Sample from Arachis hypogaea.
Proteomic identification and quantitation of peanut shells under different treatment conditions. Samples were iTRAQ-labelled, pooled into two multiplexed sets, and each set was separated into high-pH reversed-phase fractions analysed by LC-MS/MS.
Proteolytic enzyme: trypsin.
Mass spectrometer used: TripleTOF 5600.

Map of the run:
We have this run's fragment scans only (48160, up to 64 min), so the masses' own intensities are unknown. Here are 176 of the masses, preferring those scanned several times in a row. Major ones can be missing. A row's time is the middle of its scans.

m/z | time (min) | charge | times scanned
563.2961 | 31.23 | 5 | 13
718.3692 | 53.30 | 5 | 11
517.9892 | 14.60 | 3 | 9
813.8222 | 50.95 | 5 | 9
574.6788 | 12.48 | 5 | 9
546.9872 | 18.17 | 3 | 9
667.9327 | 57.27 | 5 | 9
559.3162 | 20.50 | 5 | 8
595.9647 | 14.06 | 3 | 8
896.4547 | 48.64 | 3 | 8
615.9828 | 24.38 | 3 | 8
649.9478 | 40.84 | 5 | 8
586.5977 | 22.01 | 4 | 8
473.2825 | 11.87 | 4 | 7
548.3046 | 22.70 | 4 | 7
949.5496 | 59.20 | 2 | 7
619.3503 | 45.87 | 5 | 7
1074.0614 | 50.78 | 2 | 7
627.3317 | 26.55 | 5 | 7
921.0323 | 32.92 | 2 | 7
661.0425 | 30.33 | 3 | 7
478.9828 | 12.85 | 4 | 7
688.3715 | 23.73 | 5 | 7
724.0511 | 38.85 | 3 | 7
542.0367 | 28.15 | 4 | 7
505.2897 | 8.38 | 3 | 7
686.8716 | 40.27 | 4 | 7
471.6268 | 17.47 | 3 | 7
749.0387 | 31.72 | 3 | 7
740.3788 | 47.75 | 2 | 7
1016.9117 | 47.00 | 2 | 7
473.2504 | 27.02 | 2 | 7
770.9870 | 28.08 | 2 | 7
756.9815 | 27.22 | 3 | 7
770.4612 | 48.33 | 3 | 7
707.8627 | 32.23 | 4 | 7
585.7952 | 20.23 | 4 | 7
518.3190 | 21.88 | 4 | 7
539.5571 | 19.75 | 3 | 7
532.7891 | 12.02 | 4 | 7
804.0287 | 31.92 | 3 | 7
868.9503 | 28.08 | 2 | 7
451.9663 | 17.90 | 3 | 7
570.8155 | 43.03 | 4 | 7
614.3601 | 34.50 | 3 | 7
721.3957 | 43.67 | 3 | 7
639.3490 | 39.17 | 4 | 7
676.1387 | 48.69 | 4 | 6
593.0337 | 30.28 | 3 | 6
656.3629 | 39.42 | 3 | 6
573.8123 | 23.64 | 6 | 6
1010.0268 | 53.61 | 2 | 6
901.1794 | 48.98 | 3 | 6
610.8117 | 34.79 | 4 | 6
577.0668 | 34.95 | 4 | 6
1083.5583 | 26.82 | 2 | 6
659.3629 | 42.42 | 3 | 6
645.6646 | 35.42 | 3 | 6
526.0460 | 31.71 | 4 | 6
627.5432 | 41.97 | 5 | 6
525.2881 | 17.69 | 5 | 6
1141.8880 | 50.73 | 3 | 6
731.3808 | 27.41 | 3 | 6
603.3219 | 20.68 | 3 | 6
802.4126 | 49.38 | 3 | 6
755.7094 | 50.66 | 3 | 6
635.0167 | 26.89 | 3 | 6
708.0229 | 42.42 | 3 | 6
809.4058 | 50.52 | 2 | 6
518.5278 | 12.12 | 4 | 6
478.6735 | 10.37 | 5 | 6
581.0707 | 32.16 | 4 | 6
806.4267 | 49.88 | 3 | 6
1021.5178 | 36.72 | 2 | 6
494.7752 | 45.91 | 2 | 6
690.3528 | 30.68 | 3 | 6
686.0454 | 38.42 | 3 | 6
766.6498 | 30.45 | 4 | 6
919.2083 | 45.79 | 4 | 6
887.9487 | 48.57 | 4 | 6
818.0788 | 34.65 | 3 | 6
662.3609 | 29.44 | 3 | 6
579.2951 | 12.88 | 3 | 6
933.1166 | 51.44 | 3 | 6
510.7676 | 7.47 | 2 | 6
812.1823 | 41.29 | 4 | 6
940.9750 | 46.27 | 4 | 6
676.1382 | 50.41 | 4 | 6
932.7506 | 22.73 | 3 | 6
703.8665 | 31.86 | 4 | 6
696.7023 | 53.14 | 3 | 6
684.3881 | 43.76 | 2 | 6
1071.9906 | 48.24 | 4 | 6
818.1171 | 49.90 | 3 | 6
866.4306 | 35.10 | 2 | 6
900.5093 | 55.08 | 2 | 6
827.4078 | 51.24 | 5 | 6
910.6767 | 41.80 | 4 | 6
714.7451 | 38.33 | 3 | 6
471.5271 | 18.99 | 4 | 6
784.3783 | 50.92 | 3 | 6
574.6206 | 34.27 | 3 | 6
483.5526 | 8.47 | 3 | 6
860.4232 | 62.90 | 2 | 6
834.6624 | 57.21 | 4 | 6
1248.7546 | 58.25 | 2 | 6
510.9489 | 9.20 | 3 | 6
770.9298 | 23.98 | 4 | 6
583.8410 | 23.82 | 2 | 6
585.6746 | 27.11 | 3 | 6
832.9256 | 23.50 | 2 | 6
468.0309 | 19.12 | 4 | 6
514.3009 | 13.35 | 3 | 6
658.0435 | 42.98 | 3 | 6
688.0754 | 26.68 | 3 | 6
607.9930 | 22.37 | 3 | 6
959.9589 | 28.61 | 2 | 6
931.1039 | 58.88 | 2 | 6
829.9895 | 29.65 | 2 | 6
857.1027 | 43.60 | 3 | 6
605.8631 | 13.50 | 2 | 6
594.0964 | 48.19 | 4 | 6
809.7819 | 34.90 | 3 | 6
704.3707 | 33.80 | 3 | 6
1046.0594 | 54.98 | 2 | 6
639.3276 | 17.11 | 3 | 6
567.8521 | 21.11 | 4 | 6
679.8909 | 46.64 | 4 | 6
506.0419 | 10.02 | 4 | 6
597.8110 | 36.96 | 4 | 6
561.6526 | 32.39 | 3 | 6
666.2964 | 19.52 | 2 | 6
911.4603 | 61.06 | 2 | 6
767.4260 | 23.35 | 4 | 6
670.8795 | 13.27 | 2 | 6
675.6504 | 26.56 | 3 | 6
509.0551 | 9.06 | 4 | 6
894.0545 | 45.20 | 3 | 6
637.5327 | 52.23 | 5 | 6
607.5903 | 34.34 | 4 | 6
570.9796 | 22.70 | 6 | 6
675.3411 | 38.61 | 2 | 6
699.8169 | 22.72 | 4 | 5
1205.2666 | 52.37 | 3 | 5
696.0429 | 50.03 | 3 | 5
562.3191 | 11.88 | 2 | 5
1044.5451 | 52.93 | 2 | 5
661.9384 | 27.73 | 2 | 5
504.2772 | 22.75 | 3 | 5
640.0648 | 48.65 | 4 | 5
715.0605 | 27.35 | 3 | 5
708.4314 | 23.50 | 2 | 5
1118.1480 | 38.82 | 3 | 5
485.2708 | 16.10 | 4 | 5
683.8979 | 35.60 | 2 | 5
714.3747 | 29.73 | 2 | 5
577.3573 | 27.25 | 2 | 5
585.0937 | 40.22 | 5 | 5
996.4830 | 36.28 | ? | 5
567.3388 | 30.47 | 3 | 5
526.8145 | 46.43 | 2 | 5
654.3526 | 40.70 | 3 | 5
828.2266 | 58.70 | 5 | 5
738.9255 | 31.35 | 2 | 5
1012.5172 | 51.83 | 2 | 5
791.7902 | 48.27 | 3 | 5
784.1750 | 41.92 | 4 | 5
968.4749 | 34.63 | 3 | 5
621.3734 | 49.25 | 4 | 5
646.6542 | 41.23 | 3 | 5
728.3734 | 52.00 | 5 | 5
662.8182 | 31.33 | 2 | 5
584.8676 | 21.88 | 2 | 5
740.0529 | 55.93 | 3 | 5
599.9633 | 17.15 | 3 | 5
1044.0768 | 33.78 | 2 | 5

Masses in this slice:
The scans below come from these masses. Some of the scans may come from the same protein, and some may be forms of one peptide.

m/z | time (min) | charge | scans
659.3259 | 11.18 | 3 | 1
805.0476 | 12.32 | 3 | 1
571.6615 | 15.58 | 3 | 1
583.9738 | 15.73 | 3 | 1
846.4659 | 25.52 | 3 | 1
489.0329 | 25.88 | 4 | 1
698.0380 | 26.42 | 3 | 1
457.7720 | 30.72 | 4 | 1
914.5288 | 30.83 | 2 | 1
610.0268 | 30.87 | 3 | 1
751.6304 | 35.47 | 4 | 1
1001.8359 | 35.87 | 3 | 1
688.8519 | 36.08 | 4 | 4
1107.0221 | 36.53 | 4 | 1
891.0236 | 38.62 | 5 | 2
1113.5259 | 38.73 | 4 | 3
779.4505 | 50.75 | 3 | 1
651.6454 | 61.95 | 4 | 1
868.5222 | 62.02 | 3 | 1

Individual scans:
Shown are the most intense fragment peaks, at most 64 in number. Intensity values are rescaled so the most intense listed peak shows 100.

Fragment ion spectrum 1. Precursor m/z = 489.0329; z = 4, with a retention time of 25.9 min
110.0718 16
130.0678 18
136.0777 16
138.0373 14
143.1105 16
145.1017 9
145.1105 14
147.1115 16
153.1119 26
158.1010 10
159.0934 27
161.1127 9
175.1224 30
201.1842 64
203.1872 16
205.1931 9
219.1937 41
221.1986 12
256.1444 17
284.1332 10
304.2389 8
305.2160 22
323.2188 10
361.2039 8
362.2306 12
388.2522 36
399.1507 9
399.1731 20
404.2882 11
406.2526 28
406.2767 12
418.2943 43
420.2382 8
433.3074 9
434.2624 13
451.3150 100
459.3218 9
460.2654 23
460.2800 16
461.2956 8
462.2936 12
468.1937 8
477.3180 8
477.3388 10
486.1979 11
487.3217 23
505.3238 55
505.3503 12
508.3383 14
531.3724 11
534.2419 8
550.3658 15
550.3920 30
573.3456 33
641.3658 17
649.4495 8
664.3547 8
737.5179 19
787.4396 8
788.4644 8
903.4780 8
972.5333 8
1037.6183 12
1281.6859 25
Likeliest peptide: [+304.2054]-K[+304.2054]WNEDVIVWR [fairly high]
Fragment matches:
- 159.09: W immonium
- 175.12: y1
- 361.20: y2
- 460.27: y3
- 462.29: b2^2
- 573.35: y4
- 641.37: b5^2
- 737.52: b1
- 787.44: y6
- 788.46: b8-NH3^2
- 1037.62: b3
- 1281.69: b5

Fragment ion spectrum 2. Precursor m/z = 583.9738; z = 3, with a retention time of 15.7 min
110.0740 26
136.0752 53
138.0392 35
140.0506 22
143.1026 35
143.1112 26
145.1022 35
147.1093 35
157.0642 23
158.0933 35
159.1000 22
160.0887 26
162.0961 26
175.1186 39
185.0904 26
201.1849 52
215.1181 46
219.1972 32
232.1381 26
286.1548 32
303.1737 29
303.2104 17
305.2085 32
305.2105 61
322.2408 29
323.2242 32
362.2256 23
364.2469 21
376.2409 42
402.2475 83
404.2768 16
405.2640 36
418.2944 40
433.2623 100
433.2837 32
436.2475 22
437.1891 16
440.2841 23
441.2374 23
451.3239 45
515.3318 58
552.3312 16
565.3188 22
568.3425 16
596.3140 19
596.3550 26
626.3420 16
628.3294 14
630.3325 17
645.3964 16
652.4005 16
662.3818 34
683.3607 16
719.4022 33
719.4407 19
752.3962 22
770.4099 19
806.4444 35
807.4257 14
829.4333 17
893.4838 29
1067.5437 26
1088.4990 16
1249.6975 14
Likeliest peptide: [+304.2054]-QYSSSSSGFIVAGR [fairly high]
Fragment matches:
- 136.08: Y immonium
- 158.09: y1-NH3
- 175.12: y1
- 215.12: y2-NH3
- 232.14: y2
- 286.15: y3-NH3
- 303.17: y3
- 305.21: tag ion
- 402.25: y4
- 515.33: y5
- 568.34: a2
- 683.36: b3
- 752.40: b4-H2O
- 770.41: b4
- 806.44: y8
- 893.48: y9
- 1067.54: y11
- 1088.50: b8

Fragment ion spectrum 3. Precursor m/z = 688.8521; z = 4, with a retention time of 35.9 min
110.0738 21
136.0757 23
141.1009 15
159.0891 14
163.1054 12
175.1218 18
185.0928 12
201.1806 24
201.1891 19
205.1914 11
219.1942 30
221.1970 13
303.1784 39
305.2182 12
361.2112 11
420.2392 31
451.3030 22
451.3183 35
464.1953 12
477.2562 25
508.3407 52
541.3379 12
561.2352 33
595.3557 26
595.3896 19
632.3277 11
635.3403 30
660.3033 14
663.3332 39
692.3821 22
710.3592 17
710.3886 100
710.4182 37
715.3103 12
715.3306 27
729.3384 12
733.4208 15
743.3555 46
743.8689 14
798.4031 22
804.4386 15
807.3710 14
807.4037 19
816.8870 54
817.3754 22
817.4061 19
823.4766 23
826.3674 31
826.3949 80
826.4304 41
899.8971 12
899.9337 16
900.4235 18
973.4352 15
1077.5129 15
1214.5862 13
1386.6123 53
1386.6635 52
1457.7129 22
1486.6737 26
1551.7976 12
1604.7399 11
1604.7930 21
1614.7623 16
Likeliest peptide: [+304.2054]-DGWYPPGHGDVFPSLLN[+0.9840]SGK[+304.2054] [fairly high]
Fragment matches:
- 110.07: H immonium
- 136.08: Y immonium
- 159.09: W immonium
- 185.09: internal PS
- 420.24: b1
- 451.32: y1
- 477.26: b2
- 508.34: y2
- 561.24: internal PPGHGD
- 635.34: a3
- 663.33: b3
- 692.38: y4-H2O
- 710.39: y4
- 743.36: b11^2
- 798.40: a4
- 816.89: b12^2
- 823.48: y5
- 826.39: b4
- 899.93: b14-H2O^2
- 1077.51: b7
- 1214.59: b8
- 1386.66: b10
- 1614.76: b12-H2O

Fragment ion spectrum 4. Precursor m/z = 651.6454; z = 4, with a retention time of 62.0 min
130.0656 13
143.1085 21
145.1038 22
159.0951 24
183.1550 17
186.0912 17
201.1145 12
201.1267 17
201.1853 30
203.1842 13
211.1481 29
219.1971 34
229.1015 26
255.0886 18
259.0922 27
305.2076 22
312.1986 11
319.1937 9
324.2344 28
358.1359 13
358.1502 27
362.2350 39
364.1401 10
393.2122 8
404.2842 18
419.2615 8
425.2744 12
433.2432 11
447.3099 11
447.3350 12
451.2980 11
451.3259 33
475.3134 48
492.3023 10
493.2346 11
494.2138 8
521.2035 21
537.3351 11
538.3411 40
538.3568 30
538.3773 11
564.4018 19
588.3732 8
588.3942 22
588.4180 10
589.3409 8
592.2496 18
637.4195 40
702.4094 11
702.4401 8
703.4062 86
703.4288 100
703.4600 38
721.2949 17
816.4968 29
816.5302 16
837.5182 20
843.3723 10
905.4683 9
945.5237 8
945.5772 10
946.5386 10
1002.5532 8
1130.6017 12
Likeliest peptide: [+304.2054]-GLLDLEGQLTPILVSLVSK[+304.2054] [fairly high]
Fragment matches:
- 362.24: b1
- 425.27: internal LTPI
- 451.33: y1
- 475.31: b2
- 538.36: y2
- 588.39: b3
- 637.42: y3
- 703.43: b4
- 837.52: y5

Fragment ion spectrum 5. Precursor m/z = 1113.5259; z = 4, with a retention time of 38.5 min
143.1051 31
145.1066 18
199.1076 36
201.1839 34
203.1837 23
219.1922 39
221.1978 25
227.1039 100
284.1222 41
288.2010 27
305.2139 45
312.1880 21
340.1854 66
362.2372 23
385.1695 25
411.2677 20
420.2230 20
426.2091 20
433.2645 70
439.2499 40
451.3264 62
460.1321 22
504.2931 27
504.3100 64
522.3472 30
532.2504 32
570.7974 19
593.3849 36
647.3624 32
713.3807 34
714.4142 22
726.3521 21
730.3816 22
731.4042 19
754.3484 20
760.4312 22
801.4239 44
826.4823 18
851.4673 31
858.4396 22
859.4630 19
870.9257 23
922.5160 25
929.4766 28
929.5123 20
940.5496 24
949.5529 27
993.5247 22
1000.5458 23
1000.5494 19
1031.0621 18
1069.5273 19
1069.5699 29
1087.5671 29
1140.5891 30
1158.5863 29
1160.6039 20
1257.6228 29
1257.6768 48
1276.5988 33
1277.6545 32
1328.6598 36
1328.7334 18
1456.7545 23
Likeliest peptide: [+304.2054]-QAPEAGAASAVAQEENDDDVPELVPGETFESAAEEAK[+304.2054]A [fairly high]
Fragment matches:
- 284.12: internal PGE
- 305.21: tag ion
- 340.19: internal PEL
- 385.17: internal PGET
- 433.26: b1
- 439.25: internal VPEL
- 460.13: internal NDDD
- 504.31: b2
- 522.35: y2
- 593.38: y3
- 713.38: b4-NH3
- 851.47: y5
- 870.93: y14^2
- 922.52: y6
- 929.51: b7
- 1000.55: b8
- 1069.57: b9-H2O
- 1087.57: b9
- 1140.59: b10-H2O
- 1158.59: b10
- 1257.68: b11
- 1328.73: b12
- 1456.75: b13

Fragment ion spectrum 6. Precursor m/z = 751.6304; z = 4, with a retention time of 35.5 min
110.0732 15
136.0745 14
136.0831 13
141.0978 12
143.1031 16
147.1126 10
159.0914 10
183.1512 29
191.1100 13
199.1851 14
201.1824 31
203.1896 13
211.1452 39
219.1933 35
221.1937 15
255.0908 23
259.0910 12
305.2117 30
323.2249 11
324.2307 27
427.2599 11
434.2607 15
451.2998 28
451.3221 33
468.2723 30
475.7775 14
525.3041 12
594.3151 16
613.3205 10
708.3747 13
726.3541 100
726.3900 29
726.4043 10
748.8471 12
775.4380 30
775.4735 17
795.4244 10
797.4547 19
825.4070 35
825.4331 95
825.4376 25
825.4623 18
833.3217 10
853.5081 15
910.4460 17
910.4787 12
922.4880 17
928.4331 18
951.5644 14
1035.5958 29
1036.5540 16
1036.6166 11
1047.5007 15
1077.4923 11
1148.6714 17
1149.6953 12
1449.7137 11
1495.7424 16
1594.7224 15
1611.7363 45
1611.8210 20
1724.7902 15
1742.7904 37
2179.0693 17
Likeliest peptide: [+304.2054]-YGSNVPLLLMNSFN[+0.9840]THDDTQK[+304.2054] [low]; else [+304.2054]-YGSNVPLLLMN[+0.9840]SFNTHDDTQK[+304.2054] [very low]
Too few site-determining ions to place the modification firmly.
Fragment matches (best match):
- 110.07: H immonium
- 136.07: Y immonium
- 305.21: tag ion
- 451.32: y1
- 468.27: b1
- 525.30: b2
- 594.32: b3-H2O
- 708.37: b4-H2O
- 825.44: b5
- 910.48: y5
- 922.49: b6
- 928.43: y13^2
- 1035.60: b7
- 1148.67: b8
- 1594.72: y11-NH3
- 1611.74: y11
- 1724.79: y12-H2O
- 1742.79: y12
- 2179.07: y16

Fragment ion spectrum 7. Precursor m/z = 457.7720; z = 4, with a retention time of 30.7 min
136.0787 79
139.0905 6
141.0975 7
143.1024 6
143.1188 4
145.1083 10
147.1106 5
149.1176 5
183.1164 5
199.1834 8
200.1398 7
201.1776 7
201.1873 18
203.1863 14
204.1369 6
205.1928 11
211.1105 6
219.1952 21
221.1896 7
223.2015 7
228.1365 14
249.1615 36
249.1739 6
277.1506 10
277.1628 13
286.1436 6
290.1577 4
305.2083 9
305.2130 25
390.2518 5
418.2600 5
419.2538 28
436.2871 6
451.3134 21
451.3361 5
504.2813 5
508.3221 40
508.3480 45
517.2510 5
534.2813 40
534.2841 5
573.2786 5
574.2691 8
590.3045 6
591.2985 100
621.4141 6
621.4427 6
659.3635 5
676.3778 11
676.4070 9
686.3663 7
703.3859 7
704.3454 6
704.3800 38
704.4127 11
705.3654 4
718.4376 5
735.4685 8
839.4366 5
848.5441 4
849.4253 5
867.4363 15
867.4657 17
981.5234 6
Likeliest peptide: [+304.2054]-NDGIYIINLGK[+304.2054] [high]
Fragment matches:
- 305.21: tag ion
- 419.25: b1
- 451.31: y1
- 504.28: internal YIIN
- 508.35: y2
- 517.25: b2-NH3
- 534.28: b2
- 573.28: b3-H2O
- 574.27: b3-NH3
- 591.30: b3
- 621.41: y3
- 686.37: b4-H2O
- 704.38: b4
- 718.44: y4-NH3
- 735.47: y4
- 848.54: y5
- 849.43: b5-H2O
- 867.47: b5

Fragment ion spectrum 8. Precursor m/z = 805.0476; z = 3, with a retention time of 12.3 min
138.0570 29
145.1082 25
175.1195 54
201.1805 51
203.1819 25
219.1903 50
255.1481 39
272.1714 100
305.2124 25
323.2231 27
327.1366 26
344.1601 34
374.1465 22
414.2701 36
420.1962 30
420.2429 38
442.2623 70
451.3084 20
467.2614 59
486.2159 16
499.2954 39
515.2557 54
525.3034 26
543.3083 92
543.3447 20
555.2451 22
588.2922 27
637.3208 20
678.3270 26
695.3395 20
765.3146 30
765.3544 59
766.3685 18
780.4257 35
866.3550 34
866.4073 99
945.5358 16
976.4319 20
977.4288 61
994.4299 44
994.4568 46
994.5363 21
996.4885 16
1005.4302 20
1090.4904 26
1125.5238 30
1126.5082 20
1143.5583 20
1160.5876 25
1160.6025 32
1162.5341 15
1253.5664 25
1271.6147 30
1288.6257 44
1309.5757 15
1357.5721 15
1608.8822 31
Likeliest peptide: [+304.2054]-HTPGTFTNQMQTSYNEPR [fairly high]
Fragment matches:
- 175.12: y1
- 255.15: y2-NH3
- 272.17: y2
- 305.21: tag ion
- 344.16: internal TNQ
- 414.27: a1
- 515.26: y4
- 525.30: b2-H2O
- 678.33: y5
- 765.35: y6
- 780.43: b5-H2O
- 866.41: y7
- 976.43: y8-H2O
- 977.43: y8-NH3
- 994.46: y8
- 1143.56: b8-NH3
- 1160.60: b8
- 1253.57: y10
- 1271.61: b9-NH3

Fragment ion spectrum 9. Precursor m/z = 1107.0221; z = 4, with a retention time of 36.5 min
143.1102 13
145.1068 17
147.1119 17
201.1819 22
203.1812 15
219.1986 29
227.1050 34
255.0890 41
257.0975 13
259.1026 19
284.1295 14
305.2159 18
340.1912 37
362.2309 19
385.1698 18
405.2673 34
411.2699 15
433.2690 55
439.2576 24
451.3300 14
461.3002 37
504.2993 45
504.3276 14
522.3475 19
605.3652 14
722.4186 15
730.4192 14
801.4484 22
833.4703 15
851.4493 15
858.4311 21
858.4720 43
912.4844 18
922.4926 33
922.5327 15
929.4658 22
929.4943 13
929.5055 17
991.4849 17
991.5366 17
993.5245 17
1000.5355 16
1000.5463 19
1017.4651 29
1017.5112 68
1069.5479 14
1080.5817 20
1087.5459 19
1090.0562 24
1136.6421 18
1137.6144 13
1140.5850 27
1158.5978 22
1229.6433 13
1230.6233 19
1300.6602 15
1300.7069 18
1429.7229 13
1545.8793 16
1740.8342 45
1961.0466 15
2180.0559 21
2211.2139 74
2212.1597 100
Likeliest peptide: [+304.2054]-QAPEAGAASAAAQEENDDDVPELVPGETFESAAEEAK[+304.2054]A via the M+2 peak [low]; else [+304.2054]-QAPEAGAASAAAQ[+0.9840]EENDDDVPELVPGETFESAAEEAK[+304.2054]A via the M+1 peak [very low]; else [+304.2054]-QAPEAGAASAAAQEEN[+0.9840]DDDVPELVPGETFESAAEEAK[+304.2054]A via the M+1 peak [very low]
Deamidation and a 13C precursor both add about 1 Da.
Fragment matches (best match):
- 385.17: internal PGET
- 433.27: b1
- 504.30: b2
- 522.35: y2
- 801.45: b5
- 833.47: y5-H2O
- 858.47: b6
- 912.48: b7-NH3
- 922.53: y6
- 929.49: b7
- 1000.54: b8
- 1069.55: b9-H2O
- 1080.58: y8
- 1090.06: y18^2
- 1140.59: b10-H2O
- 1158.60: b10
- 1229.64: b11
- 1300.66: b12
- 1740.83: y14

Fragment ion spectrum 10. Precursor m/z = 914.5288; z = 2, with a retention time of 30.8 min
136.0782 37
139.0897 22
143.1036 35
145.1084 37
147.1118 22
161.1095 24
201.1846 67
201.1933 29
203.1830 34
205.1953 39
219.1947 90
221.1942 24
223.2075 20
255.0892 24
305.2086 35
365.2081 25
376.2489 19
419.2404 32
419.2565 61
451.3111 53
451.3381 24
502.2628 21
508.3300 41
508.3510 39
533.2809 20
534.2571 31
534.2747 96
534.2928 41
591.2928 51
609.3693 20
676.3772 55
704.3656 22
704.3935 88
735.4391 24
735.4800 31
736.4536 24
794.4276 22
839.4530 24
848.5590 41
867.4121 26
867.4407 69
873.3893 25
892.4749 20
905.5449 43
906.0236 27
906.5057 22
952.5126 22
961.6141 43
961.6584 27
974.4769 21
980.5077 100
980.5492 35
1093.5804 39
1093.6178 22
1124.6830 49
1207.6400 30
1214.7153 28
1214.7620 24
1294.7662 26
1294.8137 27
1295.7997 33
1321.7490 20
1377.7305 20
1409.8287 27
Same neutral mass as scan 7, in a different charge state and at about the same time. The peaks in common include scan 7's b1, b2, b3, b4, y1, y4 and y5.
Likeliest peptide: [+304.2054]-NDGIYIINLGK[+304.2054] [high]
Fragment matches:
- 136.08: Y immonium
- 419.26: b1
- 451.31: y1
- 508.33: y2
- 534.27: b2
- 591.29: b3
- 704.39: b4
- 735.48: y4
- 839.45: a5
- 848.56: y5
- 867.44: b5
- 905.54: prec-H2O^2
- 906.02: prec-NH3^2
- 980.55: b6
- 1093.62: b7
- 1124.68: y7
- 1207.64: b8
- 1294.81: y9
- 1409.83: y10

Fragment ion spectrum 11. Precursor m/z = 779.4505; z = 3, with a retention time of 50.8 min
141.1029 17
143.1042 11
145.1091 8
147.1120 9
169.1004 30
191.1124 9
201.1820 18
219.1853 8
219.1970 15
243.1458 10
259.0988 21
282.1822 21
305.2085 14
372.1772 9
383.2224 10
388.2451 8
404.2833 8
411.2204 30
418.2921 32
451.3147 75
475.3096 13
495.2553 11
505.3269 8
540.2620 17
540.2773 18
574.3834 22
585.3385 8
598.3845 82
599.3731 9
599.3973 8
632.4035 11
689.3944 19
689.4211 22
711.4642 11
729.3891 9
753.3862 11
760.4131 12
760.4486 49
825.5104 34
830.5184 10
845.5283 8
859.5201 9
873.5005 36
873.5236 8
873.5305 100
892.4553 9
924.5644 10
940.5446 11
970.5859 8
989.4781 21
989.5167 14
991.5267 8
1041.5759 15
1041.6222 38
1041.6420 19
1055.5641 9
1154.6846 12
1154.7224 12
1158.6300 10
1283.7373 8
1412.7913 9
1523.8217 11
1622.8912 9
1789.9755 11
Likeliest peptide: [+304.2054]-IGVN[+0.9840]AIPAIEEVNIFK[+304.2054] [high]
Fragment matches:
- 282.18: internal AIP
- 305.21: tag ion
- 372.18: internal IEE
- 411.22: internal PAIE
- 418.29: b1
- 451.31: y1
- 475.31: b2
- 540.26: internal PAIEE
- 574.38: b3
- 598.38: y2
- 689.42: b4
- 711.46: y3
- 760.45: b5
- 825.51: y4
- 873.53: b6
- 924.56: y5
- 970.59: b7
- 1041.62: b8
- 1154.72: b9
- 1283.74: b10
- 1412.79: b11

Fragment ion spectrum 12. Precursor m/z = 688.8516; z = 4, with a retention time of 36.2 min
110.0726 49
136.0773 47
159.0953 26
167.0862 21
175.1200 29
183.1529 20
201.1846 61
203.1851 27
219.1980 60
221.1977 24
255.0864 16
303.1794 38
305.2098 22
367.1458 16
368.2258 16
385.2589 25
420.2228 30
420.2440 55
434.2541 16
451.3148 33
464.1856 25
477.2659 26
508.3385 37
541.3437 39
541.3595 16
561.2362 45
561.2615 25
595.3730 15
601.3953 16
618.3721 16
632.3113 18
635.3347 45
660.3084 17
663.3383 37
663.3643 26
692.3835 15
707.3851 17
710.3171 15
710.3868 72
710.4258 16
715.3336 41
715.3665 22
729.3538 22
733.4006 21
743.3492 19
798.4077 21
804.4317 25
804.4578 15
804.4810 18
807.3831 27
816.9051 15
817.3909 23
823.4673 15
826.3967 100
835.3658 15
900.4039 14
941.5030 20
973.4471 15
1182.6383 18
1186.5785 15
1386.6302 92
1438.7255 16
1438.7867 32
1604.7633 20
Same precursor as scan 3 and at about the same time. Recurring here: scan 3's b3, b4, b11^2, b12^2, y1, y2, y4 and y5.
Likeliest peptide: [+304.2054]-DGWYPPGHGDVFPSLLN[+0.9840]SGK[+304.2054] [fairly high]
Fragment matches:
- 110.07: H immonium
- 136.08: Y immonium
- 305.21: tag ion
- 420.24: b1
- 451.31: y1
- 464.19: internal PGHGD
- 477.27: b2
- 508.34: y2
- 561.24: internal PPGHGD
- 595.37: y3
- 635.33: a3
- 663.34: b3
- 692.38: y4-H2O
- 710.39: y4
- 743.35: b11^2
- 798.41: a4
- 816.91: b12^2
- 823.47: y5
- 826.40: b4
- 1386.63: b10

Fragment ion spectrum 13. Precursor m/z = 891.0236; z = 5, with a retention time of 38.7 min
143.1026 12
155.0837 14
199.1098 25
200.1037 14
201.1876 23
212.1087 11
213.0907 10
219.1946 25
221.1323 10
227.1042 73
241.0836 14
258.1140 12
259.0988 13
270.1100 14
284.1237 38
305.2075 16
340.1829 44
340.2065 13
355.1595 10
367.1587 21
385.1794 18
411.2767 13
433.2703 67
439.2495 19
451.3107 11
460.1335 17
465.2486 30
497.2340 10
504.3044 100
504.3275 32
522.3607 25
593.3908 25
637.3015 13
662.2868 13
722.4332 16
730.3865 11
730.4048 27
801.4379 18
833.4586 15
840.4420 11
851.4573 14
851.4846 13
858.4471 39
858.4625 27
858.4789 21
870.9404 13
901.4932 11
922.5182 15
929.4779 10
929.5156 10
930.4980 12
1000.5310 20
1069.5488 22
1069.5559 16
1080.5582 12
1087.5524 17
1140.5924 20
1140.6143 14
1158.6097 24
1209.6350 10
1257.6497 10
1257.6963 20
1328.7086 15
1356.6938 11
The same neutral mass as scan 5, in a different charge state and at about the same time. Shared peaks include scan 5's b9, b10, b11, b12, y3, y5, y6 and y14^2.
Likeliest peptide: [+304.2054]-QAPEAGAASAVAQEENDDDVPELVPGETFESAAEEAK[+304.2054]A [high]
Fragment matches:
- 199.11: internal PE-CO
- 200.10: internal AQ
- 227.10: internal PE
- 284.12: internal PGE
- 355.16: internal PEAG
- 433.27: b1
- 460.13: internal NDDD
- 497.23: internal PEAGAA
- 504.30: b2
- 522.36: y2
- 593.39: y3
- 722.43: y4
- 730.40: b4
- 801.44: b5
- 833.46: y5-H2O
- 840.44: b6-H2O
- 851.48: y5
- 858.46: b6
- 870.94: y14^2
- 922.52: y6
- 929.52: b7
- 1000.53: b8
- 1069.56: b9-H2O
- 1087.55: b9
- 1140.59: b10-H2O
- 1158.61: b10
- 1209.64: y9
- 1257.70: b11
- 1328.71: b12
- 1356.69: y10

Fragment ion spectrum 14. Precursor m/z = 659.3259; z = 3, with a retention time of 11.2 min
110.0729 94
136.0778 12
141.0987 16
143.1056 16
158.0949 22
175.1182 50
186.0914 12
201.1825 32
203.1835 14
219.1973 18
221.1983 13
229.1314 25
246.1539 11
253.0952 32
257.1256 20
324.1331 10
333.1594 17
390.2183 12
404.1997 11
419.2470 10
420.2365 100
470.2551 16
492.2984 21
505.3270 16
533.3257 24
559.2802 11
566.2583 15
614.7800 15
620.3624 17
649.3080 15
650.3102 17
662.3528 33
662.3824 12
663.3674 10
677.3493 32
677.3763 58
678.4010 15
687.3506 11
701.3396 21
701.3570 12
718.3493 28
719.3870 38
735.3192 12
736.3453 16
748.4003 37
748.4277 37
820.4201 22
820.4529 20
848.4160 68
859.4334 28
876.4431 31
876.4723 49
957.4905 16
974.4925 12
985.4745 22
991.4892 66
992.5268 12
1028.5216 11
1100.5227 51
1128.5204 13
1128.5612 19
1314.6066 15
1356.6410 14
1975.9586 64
Likeliest peptide: [+304.2054]-DLEGEHDQAGQFVAR [high]
Fragment matches:
- 110.07: H immonium
- 158.09: y1-NH3
- 175.12: y1
- 229.13: y2-NH3
- 246.15: y2
- 253.10: internal HD
- 257.13: internal QAG
- 420.24: b1
- 492.30: y4
- 505.33: a2
- 533.33: b2
- 614.78: b8^2
- 620.36: y5
- 649.31: y12-NH3^2
- 650.31: b9^2
- 677.38: y6
- 719.39: b4
- 748.40: y7
- 848.42: b5
- 859.43: y8-NH3
- 876.47: y8
- 957.49: a6
- 985.47: b6
- 991.49: y9
- 1100.52: b7
- 1128.56: y10
- 1314.61: y12
- 1356.64: b10

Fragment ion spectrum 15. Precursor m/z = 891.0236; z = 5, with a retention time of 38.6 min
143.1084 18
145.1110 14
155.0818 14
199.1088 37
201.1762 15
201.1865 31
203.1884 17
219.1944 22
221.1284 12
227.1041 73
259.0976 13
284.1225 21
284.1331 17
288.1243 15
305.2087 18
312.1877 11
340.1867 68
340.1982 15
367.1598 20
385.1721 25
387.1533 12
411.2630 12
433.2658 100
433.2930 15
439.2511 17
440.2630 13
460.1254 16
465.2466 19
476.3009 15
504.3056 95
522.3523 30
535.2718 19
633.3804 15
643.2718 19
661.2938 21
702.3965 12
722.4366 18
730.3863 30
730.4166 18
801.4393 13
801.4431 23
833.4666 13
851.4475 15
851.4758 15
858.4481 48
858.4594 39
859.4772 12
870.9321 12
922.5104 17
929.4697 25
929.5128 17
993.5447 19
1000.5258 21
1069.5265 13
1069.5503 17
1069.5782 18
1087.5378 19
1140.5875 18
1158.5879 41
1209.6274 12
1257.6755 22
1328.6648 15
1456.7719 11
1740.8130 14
Same precursor as scan 13 and at about the same time. Shared peaks include that scan's b10, b11, y2, y4, y5, y6, y9 and y14^2.
Likeliest peptide: [+304.2054]-QAPEAGAASAVAQEENDDDVPELVPGETFESAAEEAK[+304.2054]A [fairly high]
Fragment matches:
- 284.12: internal PGE
- 340.19: internal PEL
- 385.17: internal PGET
- 387.15: internal QEE
- 433.27: b1
- 439.25: internal VPEL
- 504.31: b2
- 522.35: y2
- 722.44: y4
- 730.42: b4
- 801.44: b5
- 833.47: y5-H2O
- 851.48: y5
- 858.46: b6
- 870.93: y14^2
- 922.51: y6
- 929.51: b7
- 993.54: y7
- 1000.53: b8
- 1069.55: b9-H2O
- 1140.59: b10-H2O
- 1158.59: b10
- 1209.63: y9
- 1257.68: b11
- 1456.77: b13

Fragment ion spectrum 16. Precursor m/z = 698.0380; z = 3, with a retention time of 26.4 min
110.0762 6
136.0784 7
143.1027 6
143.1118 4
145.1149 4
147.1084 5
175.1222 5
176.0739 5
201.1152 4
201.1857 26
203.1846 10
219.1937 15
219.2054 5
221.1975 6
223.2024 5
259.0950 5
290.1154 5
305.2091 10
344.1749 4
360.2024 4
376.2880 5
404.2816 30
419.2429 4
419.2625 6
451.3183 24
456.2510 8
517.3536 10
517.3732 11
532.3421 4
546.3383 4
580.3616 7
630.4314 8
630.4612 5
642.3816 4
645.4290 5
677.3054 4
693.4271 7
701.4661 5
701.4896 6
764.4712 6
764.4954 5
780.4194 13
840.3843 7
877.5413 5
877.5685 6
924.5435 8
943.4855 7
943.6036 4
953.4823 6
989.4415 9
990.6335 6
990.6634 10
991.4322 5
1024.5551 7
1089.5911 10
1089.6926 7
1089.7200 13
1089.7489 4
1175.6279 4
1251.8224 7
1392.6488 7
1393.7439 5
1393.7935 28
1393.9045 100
Likeliest peptide: [+304.2054]-NVFDYPQPTFQK[+304.2054] [fairly high]
Fragment matches:
- 136.08: Y immonium
- 419.26: b1
- 451.32: y1
- 780.42: b4
- 924.54: y5
- 943.49: b5

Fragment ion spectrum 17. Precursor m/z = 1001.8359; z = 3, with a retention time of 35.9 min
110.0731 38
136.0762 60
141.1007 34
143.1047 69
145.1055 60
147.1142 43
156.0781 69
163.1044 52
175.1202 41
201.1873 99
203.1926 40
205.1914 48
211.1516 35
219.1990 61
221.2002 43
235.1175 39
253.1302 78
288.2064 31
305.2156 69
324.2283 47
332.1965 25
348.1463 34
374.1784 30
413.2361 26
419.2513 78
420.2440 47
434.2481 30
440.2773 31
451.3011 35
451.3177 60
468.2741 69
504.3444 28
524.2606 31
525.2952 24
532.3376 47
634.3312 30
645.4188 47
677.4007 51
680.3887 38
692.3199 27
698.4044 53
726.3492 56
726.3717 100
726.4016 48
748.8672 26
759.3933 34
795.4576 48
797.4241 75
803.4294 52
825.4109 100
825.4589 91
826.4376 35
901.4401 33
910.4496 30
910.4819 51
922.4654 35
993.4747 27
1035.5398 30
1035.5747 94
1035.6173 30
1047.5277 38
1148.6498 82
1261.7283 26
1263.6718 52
Likeliest peptide: [+304.2054]-YGSNVPLLLMN[+0.9840]SFNTHDDTQK[+304.2054] [low]; else [+304.2054]-YGSNVPLLLMNSFNTHDDTQK[+304.2054] via the M+1 peak [very low]; else [+304.2054]-YGSNVPLLLMNSFN[+0.9840]THDDTQK[+304.2054] [very low]
Deamidation and a 13C precursor both add about 1 Da.
Fragment matches (best match):
- 110.07: H immonium
- 136.08: Y immonium
- 324.23: internal PLL
- 332.20: y3-NH3^2
- 440.28: a1
- 451.32: y1
- 468.27: b1
- 525.30: b2
- 726.37: b4
- 748.87: y10^2
- 795.46: y4
- 910.48: y5
- 1035.57: b7
- 1047.53: y6
- 1148.65: b8
- 1261.73: b9

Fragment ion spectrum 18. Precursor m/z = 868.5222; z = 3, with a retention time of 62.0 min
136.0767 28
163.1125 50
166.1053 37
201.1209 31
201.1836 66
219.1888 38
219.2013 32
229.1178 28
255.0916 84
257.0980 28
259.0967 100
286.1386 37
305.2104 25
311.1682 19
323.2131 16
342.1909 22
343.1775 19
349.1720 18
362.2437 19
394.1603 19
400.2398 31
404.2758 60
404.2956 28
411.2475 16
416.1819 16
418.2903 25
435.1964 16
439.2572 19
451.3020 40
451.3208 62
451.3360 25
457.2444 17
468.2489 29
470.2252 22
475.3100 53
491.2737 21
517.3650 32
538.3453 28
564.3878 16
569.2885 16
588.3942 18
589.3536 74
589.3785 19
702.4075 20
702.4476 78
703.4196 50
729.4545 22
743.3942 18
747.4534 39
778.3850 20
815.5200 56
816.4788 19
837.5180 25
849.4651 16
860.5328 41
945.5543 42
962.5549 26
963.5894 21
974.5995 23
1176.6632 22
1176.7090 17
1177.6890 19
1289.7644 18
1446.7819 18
Same neutral mass as scan 4, at another charge and at about the same time. Shared peaks include scan 4's b2, b3, b4, y1, y2 and y5.
Likeliest peptide: [+304.2054]-GLLDLEGQLTPILVSLVSK[+304.2054] [fairly high]
Fragment matches:
- 305.21: tag ion
- 451.32: y1
- 475.31: b2
- 538.35: y2
- 588.39: b3
- 703.42: b4
- 837.52: y5
- 945.55: b6

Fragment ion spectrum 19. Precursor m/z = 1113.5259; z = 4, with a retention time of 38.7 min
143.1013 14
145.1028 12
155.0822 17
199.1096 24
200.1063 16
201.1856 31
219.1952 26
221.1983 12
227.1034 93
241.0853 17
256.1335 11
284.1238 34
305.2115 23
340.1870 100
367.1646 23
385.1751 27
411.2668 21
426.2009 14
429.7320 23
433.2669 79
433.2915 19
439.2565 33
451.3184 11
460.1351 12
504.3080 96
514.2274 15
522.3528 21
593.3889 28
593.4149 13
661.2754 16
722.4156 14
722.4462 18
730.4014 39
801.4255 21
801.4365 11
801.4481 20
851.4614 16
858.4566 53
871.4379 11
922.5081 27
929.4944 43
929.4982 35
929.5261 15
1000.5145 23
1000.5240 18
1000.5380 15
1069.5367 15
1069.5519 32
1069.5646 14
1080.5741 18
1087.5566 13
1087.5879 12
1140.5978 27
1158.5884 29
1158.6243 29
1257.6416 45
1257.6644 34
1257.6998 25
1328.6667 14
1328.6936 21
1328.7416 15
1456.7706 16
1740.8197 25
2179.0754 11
The same precursor as scan 5 and at about the same time. Recurring here: scan 5's b9, b10, b11, b13, y2, y3, y5 and y6.
Likeliest peptide: [+304.2054]-QAPEAGAASAVAQEENDDDVPELVPGETFESAAEEAK[+304.2054]A [high]
Fragment matches:
- 284.12: internal PGE
- 305.21: tag ion
- 340.19: internal PEL
- 433.27: b1
- 504.31: b2
- 522.35: y2
- 593.39: y3
- 661.28: internal PGETFE
- 722.45: y4
- 730.40: b4
- 801.44: b5
- 851.46: y5
- 858.46: b6
- 922.51: y6
- 929.50: b7
- 1000.54: b8
- 1069.55: b9-H2O
- 1080.57: y8
- 1087.56: b9
- 1140.60: b10-H2O
- 1158.59: b10
- 1257.66: b11
- 1328.69: b12
- 1456.77: b13
- 1740.82: y14
- 2179.08: y18

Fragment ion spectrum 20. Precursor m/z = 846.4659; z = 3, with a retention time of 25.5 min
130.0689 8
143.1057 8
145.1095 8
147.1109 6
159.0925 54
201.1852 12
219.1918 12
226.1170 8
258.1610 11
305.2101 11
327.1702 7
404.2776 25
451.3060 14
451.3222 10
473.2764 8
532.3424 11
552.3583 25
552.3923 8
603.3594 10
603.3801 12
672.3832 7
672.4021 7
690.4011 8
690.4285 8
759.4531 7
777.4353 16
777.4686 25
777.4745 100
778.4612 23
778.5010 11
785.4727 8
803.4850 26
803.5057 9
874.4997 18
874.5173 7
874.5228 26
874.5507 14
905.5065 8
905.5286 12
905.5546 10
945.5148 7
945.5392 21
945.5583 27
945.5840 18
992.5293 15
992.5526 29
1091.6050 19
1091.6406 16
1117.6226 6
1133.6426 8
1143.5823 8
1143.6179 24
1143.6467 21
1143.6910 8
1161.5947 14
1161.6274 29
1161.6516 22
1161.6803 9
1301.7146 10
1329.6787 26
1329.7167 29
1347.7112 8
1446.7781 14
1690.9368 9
Likeliest peptide: [+304.2054]-VQASIAAN[+0.9840]TWVVSGAPQTK[+304.2054] [fairly high]
Fragment matches:
- 159.09: W immonium
- 226.12: internal PQ
- 305.21: tag ion
- 404.28: b1
- 451.32: y1
- 532.34: b2
- 552.36: y2
- 603.38: b3
- 672.40: b4-H2O
- 690.40: b4
- 759.45: y4-H2O
- 777.47: y4
- 785.47: b5-H2O
- 803.49: b5
- 874.52: b6
- 905.53: y6
- 945.56: b7
- 992.55: y7
- 1091.64: y8
- 1133.64: a9
- 1143.62: b9-H2O
- 1161.65: b9
- 1329.72: b10-H2O
- 1347.71: b10
- 1446.78: b11

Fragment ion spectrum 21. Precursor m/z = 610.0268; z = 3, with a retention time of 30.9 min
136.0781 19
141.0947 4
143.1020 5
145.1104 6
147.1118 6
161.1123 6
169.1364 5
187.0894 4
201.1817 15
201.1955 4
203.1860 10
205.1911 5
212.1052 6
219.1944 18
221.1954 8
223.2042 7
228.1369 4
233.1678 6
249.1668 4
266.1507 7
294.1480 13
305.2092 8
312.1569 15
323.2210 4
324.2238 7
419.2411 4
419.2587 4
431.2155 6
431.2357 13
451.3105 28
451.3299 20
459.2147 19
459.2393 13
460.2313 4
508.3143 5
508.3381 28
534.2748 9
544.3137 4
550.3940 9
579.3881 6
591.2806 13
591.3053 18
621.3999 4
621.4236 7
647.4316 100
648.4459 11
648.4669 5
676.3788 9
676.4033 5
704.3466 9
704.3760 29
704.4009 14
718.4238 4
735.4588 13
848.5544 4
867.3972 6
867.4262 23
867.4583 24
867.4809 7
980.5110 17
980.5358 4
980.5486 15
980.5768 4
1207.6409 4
Same neutral mass as scan 7, at another charge and at about the same time. The peaks in common include scan 7's b3, b4, b5, y1, y2, y3, y4 and y5.
Likeliest peptide: [+304.2054]-NDGIYIINLGK[+304.2054] [high]
Fragment matches:
- 136.08: Y immonium
- 419.26: b1
- 451.31: y1
- 508.34: y2
- 534.27: b2
- 591.31: b3
- 621.42: y3
- 704.38: b4
- 735.46: y4
- 848.55: y5
- 867.46: b5
- 980.54: b6
- 1207.64: b8

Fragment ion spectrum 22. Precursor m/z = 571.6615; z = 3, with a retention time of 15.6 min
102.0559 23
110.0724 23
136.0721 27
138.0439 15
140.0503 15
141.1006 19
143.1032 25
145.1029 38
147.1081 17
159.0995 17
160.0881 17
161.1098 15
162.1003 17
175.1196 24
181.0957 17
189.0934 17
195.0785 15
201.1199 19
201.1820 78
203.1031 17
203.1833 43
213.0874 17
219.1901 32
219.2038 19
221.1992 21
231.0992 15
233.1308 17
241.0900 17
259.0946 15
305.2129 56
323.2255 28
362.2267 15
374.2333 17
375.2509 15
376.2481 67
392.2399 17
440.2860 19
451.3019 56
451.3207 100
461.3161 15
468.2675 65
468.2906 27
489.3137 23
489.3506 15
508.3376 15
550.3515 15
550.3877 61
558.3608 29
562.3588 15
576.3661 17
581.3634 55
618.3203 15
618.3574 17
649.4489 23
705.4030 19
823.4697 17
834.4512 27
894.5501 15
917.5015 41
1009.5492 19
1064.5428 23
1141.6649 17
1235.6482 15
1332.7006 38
Likeliest peptide: [+304.2054]-ALSEETEVVK[+304.2054] [high]
Fragment matches:
- 102.06: E immonium
- 305.21: tag ion
- 376.25: b1
- 451.32: y1
- 550.39: y2
- 558.36: b3-H2O
- 576.37: b3
- 649.45: y3
- 705.40: b4
- 834.45: b5
- 917.50: b6-H2O
- 1064.54: b7

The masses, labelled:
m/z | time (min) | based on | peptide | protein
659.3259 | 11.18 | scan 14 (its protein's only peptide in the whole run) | [+304.2054]-DLEGEHDQAGQFVAR | J domain-containing protein (A0A445C2B4) (rests on one peptide)
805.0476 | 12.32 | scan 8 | [+304.2054]-HTPGTFTNQMQTSYNEPR | Small ribosomal subunit protein uS2 (A0A445CF09)
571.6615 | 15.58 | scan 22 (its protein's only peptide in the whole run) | [+304.2054]-ALSEETEVVK[+304.2054] | KATNA1 (rests on one peptide)
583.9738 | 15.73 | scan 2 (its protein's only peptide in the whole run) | [+304.2054]-QYSSSSSGFIVAGR | Protease Do-like PDZ domain-containing protein (A0A445CUW9) (rests on one peptide)
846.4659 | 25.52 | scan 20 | [+304.2054]-VQASIAAN[+0.9840]TWVVSGAPQTK[+304.2054] | Nascent polypeptide-associated complex subunit beta (A0A445E4V3)
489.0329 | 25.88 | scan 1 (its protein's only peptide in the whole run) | [+304.2054]-K[+304.2054]WNEDVIVWR | Signal peptide peptidase (A0A445B4H1) (rests on one peptide)
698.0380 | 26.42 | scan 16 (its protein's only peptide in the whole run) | [+304.2054]-NVFDYPQPTFQK[+304.2054] | Manganese-transporting ATPase PDR2 (A0A445C1J5) (rests on one peptide)
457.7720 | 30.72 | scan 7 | [+304.2054]-NDGIYIINLGK[+304.2054] | Small ribosomal subunit protein uS2 (A0A445CF09)
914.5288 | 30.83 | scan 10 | [+304.2054]-NDGIYIINLGK[+304.2054] | Small ribosomal subunit protein uS2 (A0A445CF09)
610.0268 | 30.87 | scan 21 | [+304.2054]-NDGIYIINLGK[+304.2054] | Small ribosomal subunit protein uS2 (A0A445CF09)
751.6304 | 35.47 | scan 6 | [+304.2054]-YGSNVPLLLMNSFN[+0.9840]THDDTQK[+304.2054] (site uncertain) | UTP--glucose-1-phosphate uridylyltransferase (A0A445DQ58)
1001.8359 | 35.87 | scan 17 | [+304.2054]-YGSNVPLLLMN[+0.9840]SFNTHDDTQK[+304.2054] (uncertain) | UTP--glucose-1-phosphate uridylyltransferase (A0A445DQ58)
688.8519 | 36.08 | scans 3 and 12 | [+304.2054]-DGWYPPGHGDVFPSLLN[+0.9840]SGK[+304.2054] | UTP--glucose-1-phosphate uridylyltransferase (A0A445DQ58)
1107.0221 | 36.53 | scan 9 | [+304.2054]-QAPEAGAASAAAQEENDDDVPELVPGETFESAAEEAK[+304.2054]A via the M+2 peak (uncertain) | Nascent polypeptide-associated complex subunit beta (A0A445E4V3)
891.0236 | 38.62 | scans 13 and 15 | [+304.2054]-QAPEAGAASAVAQEENDDDVPELVPGETFESAAEEAK[+304.2054]A | a variant or close relative of Nascent polypeptide-associated complex subunit beta (A0A445E4V3)
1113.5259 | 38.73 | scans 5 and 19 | [+304.2054]-QAPEAGAASAVAQEENDDDVPELVPGETFESAAEEAK[+304.2054]A | a variant or close relative of Nascent polypeptide-associated complex subunit beta (A0A445E4V3)
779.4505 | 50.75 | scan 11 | [+304.2054]-IGVN[+0.9840]AIPAIEEVNIFK[+304.2054] | Nascent polypeptide-associated complex subunit beta (A0A445E4V3)
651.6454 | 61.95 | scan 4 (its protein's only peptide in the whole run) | [+304.2054]-GLLDLEGQLTPILVSLVSK[+304.2054] | Inositol hexakisphosphate and diphosphoinositol-pentakisphosphate kinase (A0A445DC04) (rests on one peptide)
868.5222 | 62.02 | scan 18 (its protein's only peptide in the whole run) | [+304.2054]-GLLDLEGQLTPILVSLVSK[+304.2054] | Inositol hexakisphosphate and diphosphoinositol-pentakisphosphate kinase (A0A445DC04) (rests on one peptide)

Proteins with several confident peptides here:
- Scans 3, 6, 12 and 17: 2 peptides of UTP--glucose-1-phosphate uridylyltransferase (Ahy_A03g011249, A0A445DQ58). These scans cover residues 131-151 and 191-210 of its 475 residues.
- Scans 5, 9, 11, 13, 15, 19 and 20: 4 peptides of Nascent polypeptide-associated complex subunit beta (Ahy_A03g016874, A0A445E4V3) or of its close relatives.
- Scans 7, 8, 10 and 21: 2 peptides of Small ribosomal subunit protein uS2 (Ahy_A07g036017, A0A445CF09). These scans cover residues 51-61 and 111-128 of its 309 residues.